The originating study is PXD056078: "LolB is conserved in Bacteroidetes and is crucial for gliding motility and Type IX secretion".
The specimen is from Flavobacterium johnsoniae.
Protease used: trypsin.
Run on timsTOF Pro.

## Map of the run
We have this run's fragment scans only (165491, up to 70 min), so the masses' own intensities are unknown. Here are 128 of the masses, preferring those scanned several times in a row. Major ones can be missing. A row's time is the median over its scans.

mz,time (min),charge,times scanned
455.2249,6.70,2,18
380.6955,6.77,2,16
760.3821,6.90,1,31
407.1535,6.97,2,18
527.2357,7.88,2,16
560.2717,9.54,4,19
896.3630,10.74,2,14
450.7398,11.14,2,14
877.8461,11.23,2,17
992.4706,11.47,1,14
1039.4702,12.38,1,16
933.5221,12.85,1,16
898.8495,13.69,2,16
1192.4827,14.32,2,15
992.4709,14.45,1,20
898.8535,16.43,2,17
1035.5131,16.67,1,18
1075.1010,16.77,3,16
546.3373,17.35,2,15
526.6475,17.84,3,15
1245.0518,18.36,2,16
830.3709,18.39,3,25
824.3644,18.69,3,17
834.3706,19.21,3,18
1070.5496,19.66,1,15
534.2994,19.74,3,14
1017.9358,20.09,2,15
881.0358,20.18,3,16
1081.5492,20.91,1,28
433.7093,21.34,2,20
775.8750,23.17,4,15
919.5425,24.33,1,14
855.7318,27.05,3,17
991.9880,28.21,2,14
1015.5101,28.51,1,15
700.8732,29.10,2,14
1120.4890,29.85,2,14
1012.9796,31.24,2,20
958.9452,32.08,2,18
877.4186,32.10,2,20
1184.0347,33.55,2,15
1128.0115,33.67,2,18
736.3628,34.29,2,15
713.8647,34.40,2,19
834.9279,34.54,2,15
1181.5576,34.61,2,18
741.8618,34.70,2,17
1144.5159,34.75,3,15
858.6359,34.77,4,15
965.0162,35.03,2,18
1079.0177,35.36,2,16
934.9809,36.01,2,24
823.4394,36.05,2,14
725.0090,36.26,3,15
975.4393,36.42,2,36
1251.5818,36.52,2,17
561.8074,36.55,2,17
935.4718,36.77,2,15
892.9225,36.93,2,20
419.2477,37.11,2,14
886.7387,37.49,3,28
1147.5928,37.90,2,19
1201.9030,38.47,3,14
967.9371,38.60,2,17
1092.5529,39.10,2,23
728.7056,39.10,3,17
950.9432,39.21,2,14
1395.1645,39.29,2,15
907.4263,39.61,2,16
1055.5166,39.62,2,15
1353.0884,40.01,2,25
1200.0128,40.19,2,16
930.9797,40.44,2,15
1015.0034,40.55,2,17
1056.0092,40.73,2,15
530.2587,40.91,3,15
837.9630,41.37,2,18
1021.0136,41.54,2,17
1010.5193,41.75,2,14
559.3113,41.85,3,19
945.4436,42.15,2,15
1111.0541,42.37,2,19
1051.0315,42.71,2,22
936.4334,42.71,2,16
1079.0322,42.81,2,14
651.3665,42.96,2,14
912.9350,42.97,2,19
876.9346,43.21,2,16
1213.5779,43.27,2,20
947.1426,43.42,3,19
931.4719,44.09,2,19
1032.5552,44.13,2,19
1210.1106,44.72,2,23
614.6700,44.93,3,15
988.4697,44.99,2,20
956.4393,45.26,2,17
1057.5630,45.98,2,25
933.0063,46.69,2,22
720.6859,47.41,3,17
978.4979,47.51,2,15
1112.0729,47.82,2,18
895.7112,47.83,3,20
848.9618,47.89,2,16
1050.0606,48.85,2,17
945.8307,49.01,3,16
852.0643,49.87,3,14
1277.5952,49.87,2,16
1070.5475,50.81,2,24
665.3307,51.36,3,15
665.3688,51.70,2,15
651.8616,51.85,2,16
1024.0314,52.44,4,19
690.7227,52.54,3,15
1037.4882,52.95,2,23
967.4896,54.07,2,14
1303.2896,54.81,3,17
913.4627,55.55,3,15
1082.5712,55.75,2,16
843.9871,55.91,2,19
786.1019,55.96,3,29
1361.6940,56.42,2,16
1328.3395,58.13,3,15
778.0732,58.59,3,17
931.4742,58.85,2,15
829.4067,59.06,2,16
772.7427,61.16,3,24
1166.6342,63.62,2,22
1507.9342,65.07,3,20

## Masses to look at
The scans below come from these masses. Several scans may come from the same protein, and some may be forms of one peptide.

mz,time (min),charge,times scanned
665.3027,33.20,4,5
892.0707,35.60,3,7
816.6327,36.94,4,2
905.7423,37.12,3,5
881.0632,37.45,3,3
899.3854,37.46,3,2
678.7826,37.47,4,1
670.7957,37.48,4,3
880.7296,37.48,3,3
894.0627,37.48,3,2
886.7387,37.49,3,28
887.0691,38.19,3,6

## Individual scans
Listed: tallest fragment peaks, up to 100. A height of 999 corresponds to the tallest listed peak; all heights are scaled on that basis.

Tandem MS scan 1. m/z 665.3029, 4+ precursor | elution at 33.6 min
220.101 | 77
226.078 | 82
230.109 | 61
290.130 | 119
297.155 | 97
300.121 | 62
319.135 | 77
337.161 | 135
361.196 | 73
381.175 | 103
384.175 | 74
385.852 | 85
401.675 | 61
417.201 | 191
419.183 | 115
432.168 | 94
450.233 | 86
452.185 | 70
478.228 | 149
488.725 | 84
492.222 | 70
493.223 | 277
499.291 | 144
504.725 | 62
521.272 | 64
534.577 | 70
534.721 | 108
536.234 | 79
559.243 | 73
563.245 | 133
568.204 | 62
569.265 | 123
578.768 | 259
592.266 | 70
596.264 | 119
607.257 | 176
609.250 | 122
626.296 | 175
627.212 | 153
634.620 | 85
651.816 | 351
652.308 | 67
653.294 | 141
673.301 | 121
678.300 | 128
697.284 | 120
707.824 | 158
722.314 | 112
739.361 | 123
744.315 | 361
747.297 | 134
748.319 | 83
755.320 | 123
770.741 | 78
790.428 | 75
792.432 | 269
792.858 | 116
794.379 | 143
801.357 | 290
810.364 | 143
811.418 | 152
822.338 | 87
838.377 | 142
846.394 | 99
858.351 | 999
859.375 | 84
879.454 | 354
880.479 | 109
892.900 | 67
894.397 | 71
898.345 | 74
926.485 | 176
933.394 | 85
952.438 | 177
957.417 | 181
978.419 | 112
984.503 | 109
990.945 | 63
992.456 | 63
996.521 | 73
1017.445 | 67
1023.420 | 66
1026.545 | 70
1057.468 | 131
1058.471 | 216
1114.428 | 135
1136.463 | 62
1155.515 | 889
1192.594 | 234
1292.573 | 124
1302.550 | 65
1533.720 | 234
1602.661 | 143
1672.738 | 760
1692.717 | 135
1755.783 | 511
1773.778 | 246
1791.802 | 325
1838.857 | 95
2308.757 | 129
Peptide: LGGSYFNQTASTEFPTVGGHDAMDR (fairly high, 90%)
Source protein: Outer membrane protein beta-barrel domain-containing protein (Fjoh_1311, A5FKD0)
Fragment ions:
- y4, 492.22
- y5, 607.26
- y6, 744.32
- y8, 858.35
- y9, 957.42
- y10, 1058.47
- y11, 1155.52
- y11 3+, 385.85
- y15 2+, 810.36
- y17, 1791.80
- y19 2+, 1017.45
- b5, 478.23
- y11-H2O 2+, 569.27
- y15-NH3, 1602.66
- y15-H2O 2+, 801.36
- y16-H2O, 1672.74
- y17-H2O, 1773.78
- b4-H2O, 297.16
- b7-NH3, 722.31
- a5, 450.23

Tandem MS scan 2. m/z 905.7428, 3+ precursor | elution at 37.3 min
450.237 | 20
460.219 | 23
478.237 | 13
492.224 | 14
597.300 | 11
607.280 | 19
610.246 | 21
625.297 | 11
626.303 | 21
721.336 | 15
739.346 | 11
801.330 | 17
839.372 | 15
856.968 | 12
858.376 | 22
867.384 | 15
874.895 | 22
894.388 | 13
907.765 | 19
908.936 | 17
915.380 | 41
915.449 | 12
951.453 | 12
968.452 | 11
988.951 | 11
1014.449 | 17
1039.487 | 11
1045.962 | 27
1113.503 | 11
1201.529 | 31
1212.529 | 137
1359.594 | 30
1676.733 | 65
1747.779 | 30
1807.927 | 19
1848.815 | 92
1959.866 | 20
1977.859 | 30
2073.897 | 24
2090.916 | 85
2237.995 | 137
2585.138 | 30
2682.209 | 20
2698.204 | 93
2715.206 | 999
Compared with scan 1, the neutral mass is about 57.02 Da heavier. The peaks in common include that scan's b5 and y4. Moved by the same mass: scan 1's y6 to 801.33, y8 to 915.38, y9 to 1014.45, y11 to 1212.53, y17 to 1848.82.
Peptide: LGGSYFNQTASTEFPTVGGH(+57.02)DAMDR (medium, 70%)
Source protein: Outer membrane protein beta-barrel domain-containing protein (Fjoh_1311, A5FKD0), if the peptide is right
Fragment ions:
- y4, 492.22
- y6, 801.33
- y8, 915.38
- y9, 1014.45
- y11, 1212.53
- y12, 1359.59
- y15, 1676.73
- y16, 1747.78
- y17, 1848.82
- y18 2+, 988.95
- y19, 2090.92
- y19 2+, 1045.96
- y20, 2238.00
- b5, 478.24
- b6, 625.30
- b7, 739.35
- b8, 867.38
- b9, 968.45
- b10, 1039.49
- y18-NH3, 1959.87
- y19-NH3, 2073.90
- y24-NH3, 2585.14
- b5-H2O, 460.22
- b6-H2O, 607.28
- b7-H2O, 721.34
- a5, 450.24
- a6, 597.30
- parent, 2715.21

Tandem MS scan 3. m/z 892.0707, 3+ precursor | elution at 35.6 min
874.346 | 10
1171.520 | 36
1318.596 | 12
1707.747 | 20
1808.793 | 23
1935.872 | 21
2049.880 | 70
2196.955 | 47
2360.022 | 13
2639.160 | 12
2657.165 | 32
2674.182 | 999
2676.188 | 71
Peptide: LGGSYFNQTASTEFPTVGGHDAM(+15.99)DR (fairly high, 90%)
Source protein: Outer membrane protein beta-barrel domain-containing protein (Fjoh_1311, A5FKD0)
Fragment ions:
- y8, 874.35
- y11, 1171.52
- y12, 1318.60
- y18, 1935.87
- y19, 2049.88
- y20, 2196.96
- y21, 2360.02
- parent, 2674.18

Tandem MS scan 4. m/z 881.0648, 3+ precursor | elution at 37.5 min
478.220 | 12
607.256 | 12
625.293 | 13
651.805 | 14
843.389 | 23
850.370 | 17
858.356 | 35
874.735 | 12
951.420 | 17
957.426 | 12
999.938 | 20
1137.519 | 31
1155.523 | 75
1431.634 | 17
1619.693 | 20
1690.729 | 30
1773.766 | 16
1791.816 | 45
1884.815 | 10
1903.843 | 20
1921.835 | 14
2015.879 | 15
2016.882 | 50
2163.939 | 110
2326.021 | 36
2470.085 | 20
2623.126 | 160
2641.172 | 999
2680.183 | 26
Peptide: LGGSYFN(-17.03)QTASTEFPTVGGHDAMDR (very low, 25%); or LGGSYFNQ(-17.03)TASTEFPTVGGHDAMDR (very low, 15%)
The site of the modification is ambiguous.
Source protein: Outer membrane protein beta-barrel domain-containing protein (Fjoh_1311, A5FKD0), if the peptide is right
Fragment ions (first sequence):
- y5, 607.26
- y8, 858.36
- y9, 957.43
- y11, 1155.52
- y12 2+, 651.81
- y13, 1431.63
- y15, 1619.69
- y16, 1690.73
- y17, 1791.82
- y19, 2016.88
- y20, 2163.94
- b6, 625.29
- b8, 850.37
- b9, 951.42
- y11-H2O, 1137.52
- y17-H2O, 1773.77
- y19-H2O 2+, 999.94
- parent, 2641.17

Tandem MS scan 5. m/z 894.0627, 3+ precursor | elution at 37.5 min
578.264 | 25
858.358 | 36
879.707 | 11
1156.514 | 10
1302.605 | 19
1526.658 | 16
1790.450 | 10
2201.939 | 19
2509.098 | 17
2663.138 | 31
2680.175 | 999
Peptide: LGGSYFNQTASTEFPTVGGHDAMDR + a sodium ion in place of a proton (+21.982 Da) (site open) (low, 40%)
Source protein: Outer membrane protein beta-barrel domain-containing protein (Fjoh_1311, A5FKD0), if the peptide is right
Fragment ions:
- y8, 858.36
- y11 2+, 578.26
- y12, 1302.61
- parent, 2680.18

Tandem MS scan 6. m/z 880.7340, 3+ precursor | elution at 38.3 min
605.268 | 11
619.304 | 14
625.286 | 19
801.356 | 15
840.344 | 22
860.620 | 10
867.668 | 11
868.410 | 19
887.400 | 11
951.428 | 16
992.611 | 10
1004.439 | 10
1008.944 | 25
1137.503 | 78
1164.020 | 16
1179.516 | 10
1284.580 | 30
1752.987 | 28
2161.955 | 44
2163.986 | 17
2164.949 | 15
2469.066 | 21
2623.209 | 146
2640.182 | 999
Peptide: LGGSYFNQTASTEFPTVGGHD(-18.01)AMDR (very low, 15%); or LGGSYFNQTASTEFPTVGGHDAMD(-18.01)R (very low, 15%)
The site of the modification is ambiguous.
Source protein: Outer membrane protein beta-barrel domain-containing protein (Fjoh_1311, A5FKD0), if the peptide is right
Fragment ions (first sequence):
- y8, 840.34
- y11, 1137.50
- y12, 1284.58
- y15 2+, 801.36
- y17 2+, 887.40
- y18 2+, 951.43
- parent, 2640.18

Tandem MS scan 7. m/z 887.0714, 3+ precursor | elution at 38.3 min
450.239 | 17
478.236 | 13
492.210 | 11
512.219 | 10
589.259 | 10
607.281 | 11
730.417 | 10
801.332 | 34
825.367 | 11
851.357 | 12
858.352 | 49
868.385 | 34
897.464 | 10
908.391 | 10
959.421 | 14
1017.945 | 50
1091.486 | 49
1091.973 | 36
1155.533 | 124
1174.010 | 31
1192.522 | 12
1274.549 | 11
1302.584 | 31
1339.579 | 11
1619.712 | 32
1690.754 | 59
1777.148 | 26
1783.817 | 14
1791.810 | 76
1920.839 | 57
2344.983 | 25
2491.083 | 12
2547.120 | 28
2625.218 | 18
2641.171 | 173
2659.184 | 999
Compared with scan 1, this peptide measures about 1.01 Da heavier. The peaks in common include scan 1's b5, y8, y11 and y17. Shifted by that mass, divided by the ion's charge: scan 1's y19 2+ to 1017.95.
Peptide: LGGSYFNQ(+0.98)TASTEFPTVGGHDAMDR (medium, 70%); or LGGSYFN(+0.98)QTASTEFPTVGGHDAMDR (very low, 20%)
The site of the modification is ambiguous.
Source protein: Outer membrane protein beta-barrel domain-containing protein (Fjoh_1311, A5FKD0)
Fragment ions (first sequence):
- y7, 801.33
- y8, 858.35
- y11, 1155.53
- y12, 1302.58
- y15, 1619.71
- y16, 1690.75
- y17, 1791.81
- y18, 1920.84
- y19 2+, 1017.95
- y20 2+, 1091.49
- b5, 478.24
- b8, 868.39
- b6-H2O, 607.28
- b8-NH3, 851.36
- b13-H2O, 1339.58
- b17-H2O, 1783.82
- a5, 450.24
- parent, 2659.18
- FNQ(+0.98)T internal, 492.21

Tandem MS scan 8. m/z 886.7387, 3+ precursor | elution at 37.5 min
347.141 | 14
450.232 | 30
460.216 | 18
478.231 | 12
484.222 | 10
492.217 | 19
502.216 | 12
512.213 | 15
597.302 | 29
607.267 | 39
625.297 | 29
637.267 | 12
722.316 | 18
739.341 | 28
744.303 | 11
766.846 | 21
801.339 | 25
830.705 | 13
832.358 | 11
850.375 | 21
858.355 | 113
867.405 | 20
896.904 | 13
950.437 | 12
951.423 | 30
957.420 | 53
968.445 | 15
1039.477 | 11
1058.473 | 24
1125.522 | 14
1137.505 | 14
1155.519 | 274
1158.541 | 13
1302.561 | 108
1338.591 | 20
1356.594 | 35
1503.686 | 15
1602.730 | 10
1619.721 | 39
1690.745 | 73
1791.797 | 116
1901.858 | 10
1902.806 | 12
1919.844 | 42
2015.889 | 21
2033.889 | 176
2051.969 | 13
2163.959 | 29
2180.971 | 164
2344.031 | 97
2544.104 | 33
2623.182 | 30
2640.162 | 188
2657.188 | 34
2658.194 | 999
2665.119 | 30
Same neutral mass as scan 1, at another charge, but 4 min later. Recurring here: scan 1's b5, y4, y6, y8, y9, y10, y11 and y17.
Peptide: LGGSYFNQTASTEFPTVGGHDAMDR (high, 99%)
Source protein: Outer membrane protein beta-barrel domain-containing protein (Fjoh_1311, A5FKD0)
Fragment ions:
- y4, 492.22
- y6, 744.30
- y7, 801.34
- y8, 858.36
- y9, 957.42
- y10, 1058.47
- y11, 1155.52
- y14 2+, 766.85
- y15, 1619.72
- y16, 1690.75
- y17, 1791.80
- y18, 1919.84
- y19, 2033.89
- y20, 2180.97
- y21, 2344.03
- b5, 478.23
- b6, 625.30
- b7, 739.34
- b8, 867.41
- b9, 968.45
- b10, 1039.48
- b13, 1356.59
- b14, 1503.69
- b20, 2051.97
- y11-H2O, 1137.51
- y18-H2O, 1901.86
- y18-NH3, 1902.81
- y19-H2O, 2015.89
- y20-NH3, 2163.96
- b5-H2O, 460.22
- b7-NH3, 722.32
- b8-NH3, 850.38
- b9-H2O, 950.44
- b9-NH3, 951.42
- b13-H2O, 1338.59
- a5, 450.23
- a6, 597.30
- parent, 2658.19
- SYFN internal, 512.21

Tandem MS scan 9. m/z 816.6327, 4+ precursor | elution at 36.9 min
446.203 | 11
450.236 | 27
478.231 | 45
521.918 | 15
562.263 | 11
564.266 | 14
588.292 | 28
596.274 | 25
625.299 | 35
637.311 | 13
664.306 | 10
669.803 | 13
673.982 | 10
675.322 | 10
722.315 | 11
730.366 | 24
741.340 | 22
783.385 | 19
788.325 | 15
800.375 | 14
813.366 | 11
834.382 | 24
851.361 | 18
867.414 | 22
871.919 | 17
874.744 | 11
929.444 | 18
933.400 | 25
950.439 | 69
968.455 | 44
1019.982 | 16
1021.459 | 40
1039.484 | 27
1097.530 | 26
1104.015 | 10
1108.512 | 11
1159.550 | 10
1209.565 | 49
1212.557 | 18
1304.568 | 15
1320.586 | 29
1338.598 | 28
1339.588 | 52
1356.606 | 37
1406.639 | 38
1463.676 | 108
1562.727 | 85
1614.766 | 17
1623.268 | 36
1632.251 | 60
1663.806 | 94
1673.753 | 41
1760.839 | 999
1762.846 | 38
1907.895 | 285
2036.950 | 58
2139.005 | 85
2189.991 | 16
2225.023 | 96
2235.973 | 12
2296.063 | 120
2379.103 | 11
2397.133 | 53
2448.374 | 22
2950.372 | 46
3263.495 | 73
Relative to scan 8, this peptide measures about 605.31 Da heavier. Shared peaks include that scan's b5, b6, b8, b9, b10 and b13. Shifted by that mass: scan 8's y4 to 1097.53 (y10 here), y7 to 1406.64 (y13 here), y8 to 1463.68 (y14 here), y9 to 1562.73 (y15 here), y10 to 1663.81 (y16 here).
Peptide: LGGSYFNQTASTEFPTVGGHDAMDRTYVGGK (high, 99%)
Source protein: Outer membrane protein beta-barrel domain-containing protein (Fjoh_1311, A5FKD0)
Fragment ions:
- y10, 1097.53
- y11, 1212.56
- y12 2+, 675.32
- y13, 1406.64
- y14, 1463.68
- y15, 1562.73
- y16, 1663.81
- y17, 1760.84
- y18, 1907.90
- y19, 2036.95
- y21, 2225.02
- y22, 2296.06
- y23, 2397.13
- y26 3+, 929.44
- b5, 478.23
- b6, 625.30
- b8, 867.41
- b9, 968.46
- b10, 1039.48
- b13, 1356.61
- b25 2+, 1320.59
- y17-H2O 2+, 871.92
- y21-H2O 2+, 1104.02
- y23-H2O, 2379.10
- b7-NH3, 722.32
- b9-H2O, 950.44
- b10-H2O, 1021.46
- b11-H2O, 1108.51
- b12-H2O, 1209.57
- b13-H2O, 1338.60
- b13-NH3, 1339.59
- a5, 450.24
- parent 2+, 1632.25
- parent, 3263.50

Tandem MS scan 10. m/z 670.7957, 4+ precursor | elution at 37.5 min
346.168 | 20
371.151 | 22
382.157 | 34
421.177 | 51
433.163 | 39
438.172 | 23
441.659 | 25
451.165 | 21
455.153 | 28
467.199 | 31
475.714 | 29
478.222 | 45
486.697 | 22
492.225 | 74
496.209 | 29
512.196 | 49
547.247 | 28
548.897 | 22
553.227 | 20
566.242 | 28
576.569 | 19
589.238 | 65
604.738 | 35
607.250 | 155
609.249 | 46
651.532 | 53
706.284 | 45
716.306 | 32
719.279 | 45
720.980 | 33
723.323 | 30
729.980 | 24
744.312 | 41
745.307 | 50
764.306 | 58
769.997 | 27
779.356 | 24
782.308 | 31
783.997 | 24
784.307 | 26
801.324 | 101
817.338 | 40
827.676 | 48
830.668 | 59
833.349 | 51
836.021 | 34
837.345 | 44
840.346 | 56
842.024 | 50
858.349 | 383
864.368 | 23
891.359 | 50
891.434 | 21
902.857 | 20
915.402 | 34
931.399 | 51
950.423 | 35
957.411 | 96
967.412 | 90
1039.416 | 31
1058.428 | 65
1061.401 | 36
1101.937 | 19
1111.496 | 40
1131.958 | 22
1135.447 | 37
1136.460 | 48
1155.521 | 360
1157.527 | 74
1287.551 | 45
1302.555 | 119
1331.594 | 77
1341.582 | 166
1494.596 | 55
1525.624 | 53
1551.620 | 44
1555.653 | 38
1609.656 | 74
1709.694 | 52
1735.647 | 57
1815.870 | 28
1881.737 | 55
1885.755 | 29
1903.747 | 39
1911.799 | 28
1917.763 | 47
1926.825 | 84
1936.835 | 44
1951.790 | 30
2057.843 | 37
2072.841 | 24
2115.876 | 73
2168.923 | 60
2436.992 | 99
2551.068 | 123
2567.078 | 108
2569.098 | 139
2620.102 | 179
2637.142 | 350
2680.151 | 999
Peptide: LGGSYFNQTASTEFPTVGGHDAMDR + a sodium ion in place of a proton (+21.982 Da) (site open) (low, 40%)
Source protein: Outer membrane protein beta-barrel domain-containing protein (Fjoh_1311, A5FKD0), if the peptide is right
Fragment ions:
- y4, 492.23
- y5, 607.25
- y6, 744.31
- y7, 801.32
- y8, 858.35
- y9, 957.41
- y11, 1155.52
- y23 3+, 837.35
- y24, 2567.08
- b5, 478.22
- b19, 1936.84
- y5-H2O, 589.24
- y7-NH3, 784.31
- y8-H2O, 840.35
- b9-H2O, 950.42
- parent, 2680.15

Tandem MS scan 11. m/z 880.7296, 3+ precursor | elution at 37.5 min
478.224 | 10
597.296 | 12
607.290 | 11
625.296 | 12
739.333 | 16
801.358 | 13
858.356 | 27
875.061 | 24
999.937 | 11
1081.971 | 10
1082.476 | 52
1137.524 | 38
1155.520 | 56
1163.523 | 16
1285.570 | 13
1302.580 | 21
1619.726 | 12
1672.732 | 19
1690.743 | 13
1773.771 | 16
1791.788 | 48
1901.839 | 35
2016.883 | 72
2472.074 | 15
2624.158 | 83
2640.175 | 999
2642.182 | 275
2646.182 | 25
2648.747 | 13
Peptide: unassigned

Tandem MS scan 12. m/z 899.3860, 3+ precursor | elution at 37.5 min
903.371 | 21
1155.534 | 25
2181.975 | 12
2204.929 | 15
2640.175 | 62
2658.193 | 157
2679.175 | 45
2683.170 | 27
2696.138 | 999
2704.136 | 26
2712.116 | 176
Peptide: LGGSYFNQTASTEFPTVGGHDAMDR, carrying a calcium ion in place of two protons (+37.947 Da) at an undetermined site (low, 40%)
Source protein: Outer membrane protein beta-barrel domain-containing protein (Fjoh_1311, A5FKD0), if the peptide is right
Fragment ions:
- y11, 1155.53
- b21, 2204.93
- parent, 2696.14

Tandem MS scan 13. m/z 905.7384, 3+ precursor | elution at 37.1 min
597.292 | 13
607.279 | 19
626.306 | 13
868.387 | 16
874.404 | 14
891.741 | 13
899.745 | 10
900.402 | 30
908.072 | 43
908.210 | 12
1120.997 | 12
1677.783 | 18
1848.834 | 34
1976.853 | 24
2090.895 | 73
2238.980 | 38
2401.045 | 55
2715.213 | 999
Peptide: LGGSYFNQTASTEFPTVGGH(+57.02)DAMDR (very low, 30%)
Source protein: Outer membrane protein beta-barrel domain-containing protein (Fjoh_1311, A5FKD0), if the peptide is right
Fragment ions:
- y16 2+, 874.40
- y17, 1848.83
- y18, 1976.85
- y19, 2090.90
- y21, 2401.05
- b6-H2O, 607.28
- parent-H2O 3+, 899.75
- parent, 2715.21

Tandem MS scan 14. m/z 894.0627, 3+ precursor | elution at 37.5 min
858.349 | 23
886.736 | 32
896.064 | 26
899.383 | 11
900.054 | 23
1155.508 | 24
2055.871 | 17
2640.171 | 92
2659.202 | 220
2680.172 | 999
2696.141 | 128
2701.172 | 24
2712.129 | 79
Peptide: LGGSYFNQTASTEFPTVGGHDAMDR with a sodium ion in place of a proton (+21.982 Da); the site is not settled (low, 40%)
Source protein: Outer membrane protein beta-barrel domain-containing protein (Fjoh_1311, A5FKD0), if the peptide is right
Fragment ions:
- y8, 858.35
- y11, 1155.51
- y19, 2055.87
- parent, 2680.17

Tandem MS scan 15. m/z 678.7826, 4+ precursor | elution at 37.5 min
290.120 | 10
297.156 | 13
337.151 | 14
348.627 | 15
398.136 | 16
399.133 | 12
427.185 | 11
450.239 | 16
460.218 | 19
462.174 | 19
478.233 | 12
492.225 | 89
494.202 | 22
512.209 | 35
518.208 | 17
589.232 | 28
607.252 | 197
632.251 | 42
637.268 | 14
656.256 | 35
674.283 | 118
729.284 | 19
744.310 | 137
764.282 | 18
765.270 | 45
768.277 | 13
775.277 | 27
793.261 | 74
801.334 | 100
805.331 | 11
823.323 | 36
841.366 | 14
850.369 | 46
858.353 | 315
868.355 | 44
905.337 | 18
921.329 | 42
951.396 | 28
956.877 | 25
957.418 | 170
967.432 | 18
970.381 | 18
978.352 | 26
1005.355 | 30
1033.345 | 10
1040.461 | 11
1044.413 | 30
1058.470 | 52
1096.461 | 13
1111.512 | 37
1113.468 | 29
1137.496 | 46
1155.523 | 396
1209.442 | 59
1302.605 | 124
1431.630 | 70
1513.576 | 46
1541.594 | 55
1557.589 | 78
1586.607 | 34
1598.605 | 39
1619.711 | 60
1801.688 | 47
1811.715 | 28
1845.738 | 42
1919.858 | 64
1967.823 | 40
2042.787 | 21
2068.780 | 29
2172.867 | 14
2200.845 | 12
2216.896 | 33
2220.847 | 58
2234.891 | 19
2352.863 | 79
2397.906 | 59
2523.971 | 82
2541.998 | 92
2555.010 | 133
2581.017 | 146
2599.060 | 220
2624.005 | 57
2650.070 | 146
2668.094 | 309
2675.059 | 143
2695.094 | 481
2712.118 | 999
Peptide: none found

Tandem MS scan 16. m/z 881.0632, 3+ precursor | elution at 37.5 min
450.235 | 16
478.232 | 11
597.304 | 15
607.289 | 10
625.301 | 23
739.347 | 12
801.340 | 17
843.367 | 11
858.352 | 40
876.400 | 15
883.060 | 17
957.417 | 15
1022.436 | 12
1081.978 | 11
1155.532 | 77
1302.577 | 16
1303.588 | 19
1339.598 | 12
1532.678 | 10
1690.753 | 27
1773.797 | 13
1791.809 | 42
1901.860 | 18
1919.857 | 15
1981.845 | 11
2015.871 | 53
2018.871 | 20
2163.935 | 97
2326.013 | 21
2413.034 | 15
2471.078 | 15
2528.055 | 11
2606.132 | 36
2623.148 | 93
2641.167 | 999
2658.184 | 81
Peptide: LGGSYFN(-17.03)QTASTEFPTVGGHDAMDR (low, 45%); or LGGSYFNQ(-17.03)TASTEFPTVGGHDAMDR (very low, 30%)
The site of the modification is ambiguous.
Source protein: Outer membrane protein beta-barrel domain-containing protein (Fjoh_1311, A5FKD0), if the peptide is right
Fragment ions (first sequence):
- y7, 801.34
- y8, 858.35
- y9, 957.42
- y11, 1155.53
- y12, 1302.58
- y14, 1532.68
- y16, 1690.75
- y17, 1791.81
- y18, 1919.86
- y20, 2163.94
- y23, 2471.08
- y24, 2528.06
- y24 3+, 843.37
- b5, 478.23
- b6, 625.30
- b13, 1339.60
- y17-H2O, 1773.80
- y18-H2O, 1901.86
- b6-H2O, 607.29
- a5, 450.24
- a6, 597.30
- parent, 2641.17
- y12 isotope, 1303.59

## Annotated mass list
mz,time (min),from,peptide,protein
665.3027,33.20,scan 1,LGGSYFNQTASTEFPTVGGHDAMDR,Outer membrane protein beta-barrel domain-containing protein (A5FKD0)
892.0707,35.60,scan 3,LGGSYFNQTASTEFPTVGGHDAM(+15.99)DR,Outer membrane protein beta-barrel domain-containing protein (A5FKD0)
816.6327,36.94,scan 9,LGGSYFNQTASTEFPTVGGHDAMDRTYVGGK,Outer membrane protein beta-barrel domain-containing protein (A5FKD0)
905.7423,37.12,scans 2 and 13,LGGSYFNQTASTEFPTVGGH(+57.02)DAMDR (uncertain),"Outer membrane protein beta-barrel domain-containing protein (A5FKD0), if the peptide is right"
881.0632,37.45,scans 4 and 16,LGGSYFN(-17.03)QTASTEFPTVGGHDAMDR (only a guess),"Outer membrane protein beta-barrel domain-containing protein (A5FKD0), if the peptide is right"
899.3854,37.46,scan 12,LGGSYFNQTASTEFPTVGGHDAMDR with a calcium ion in place of two protons (+37.947 Da); the site is not settled (only a guess),"Outer membrane protein beta-barrel domain-containing protein (A5FKD0), if the peptide is right"
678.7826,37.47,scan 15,unknown,-
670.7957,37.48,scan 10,LGGSYFNQTASTEFPTVGGHDAMDR + a sodium ion in place of a proton (+21.982 Da) (site open) (only a guess),"Outer membrane protein beta-barrel domain-containing protein (A5FKD0), if the peptide is right"
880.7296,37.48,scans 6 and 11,LGGSYFNQTASTEFPTVGGHD(-18.01)AMDR (only a guess),"Outer membrane protein beta-barrel domain-containing protein (A5FKD0), if the peptide is right"
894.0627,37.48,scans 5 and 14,"LGGSYFNQTASTEFPTVGGHDAMDR, carrying a sodium ion in place of a proton (+21.982 Da) at an undetermined site (only a guess)","Outer membrane protein beta-barrel domain-containing protein (A5FKD0), if the peptide is right"
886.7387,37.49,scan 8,LGGSYFNQTASTEFPTVGGHDAMDR,Outer membrane protein beta-barrel domain-containing protein (A5FKD0)
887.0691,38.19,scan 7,LGGSYFNQ(+0.98)TASTEFPTVGGHDAMDR (site uncertain),Outer membrane protein beta-barrel domain-containing protein (A5FKD0)

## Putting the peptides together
- Scans 1, 3, 7, 8 and 9: 2 peptides of Outer membrane protein beta-barrel domain-containing protein (Fjoh_1311, A5FKD0). These scans cover residues 34-64 of its 308 residues. Scans 2, 4, 5, 6, 10, 12, 13, 14 and 16 may belong here too.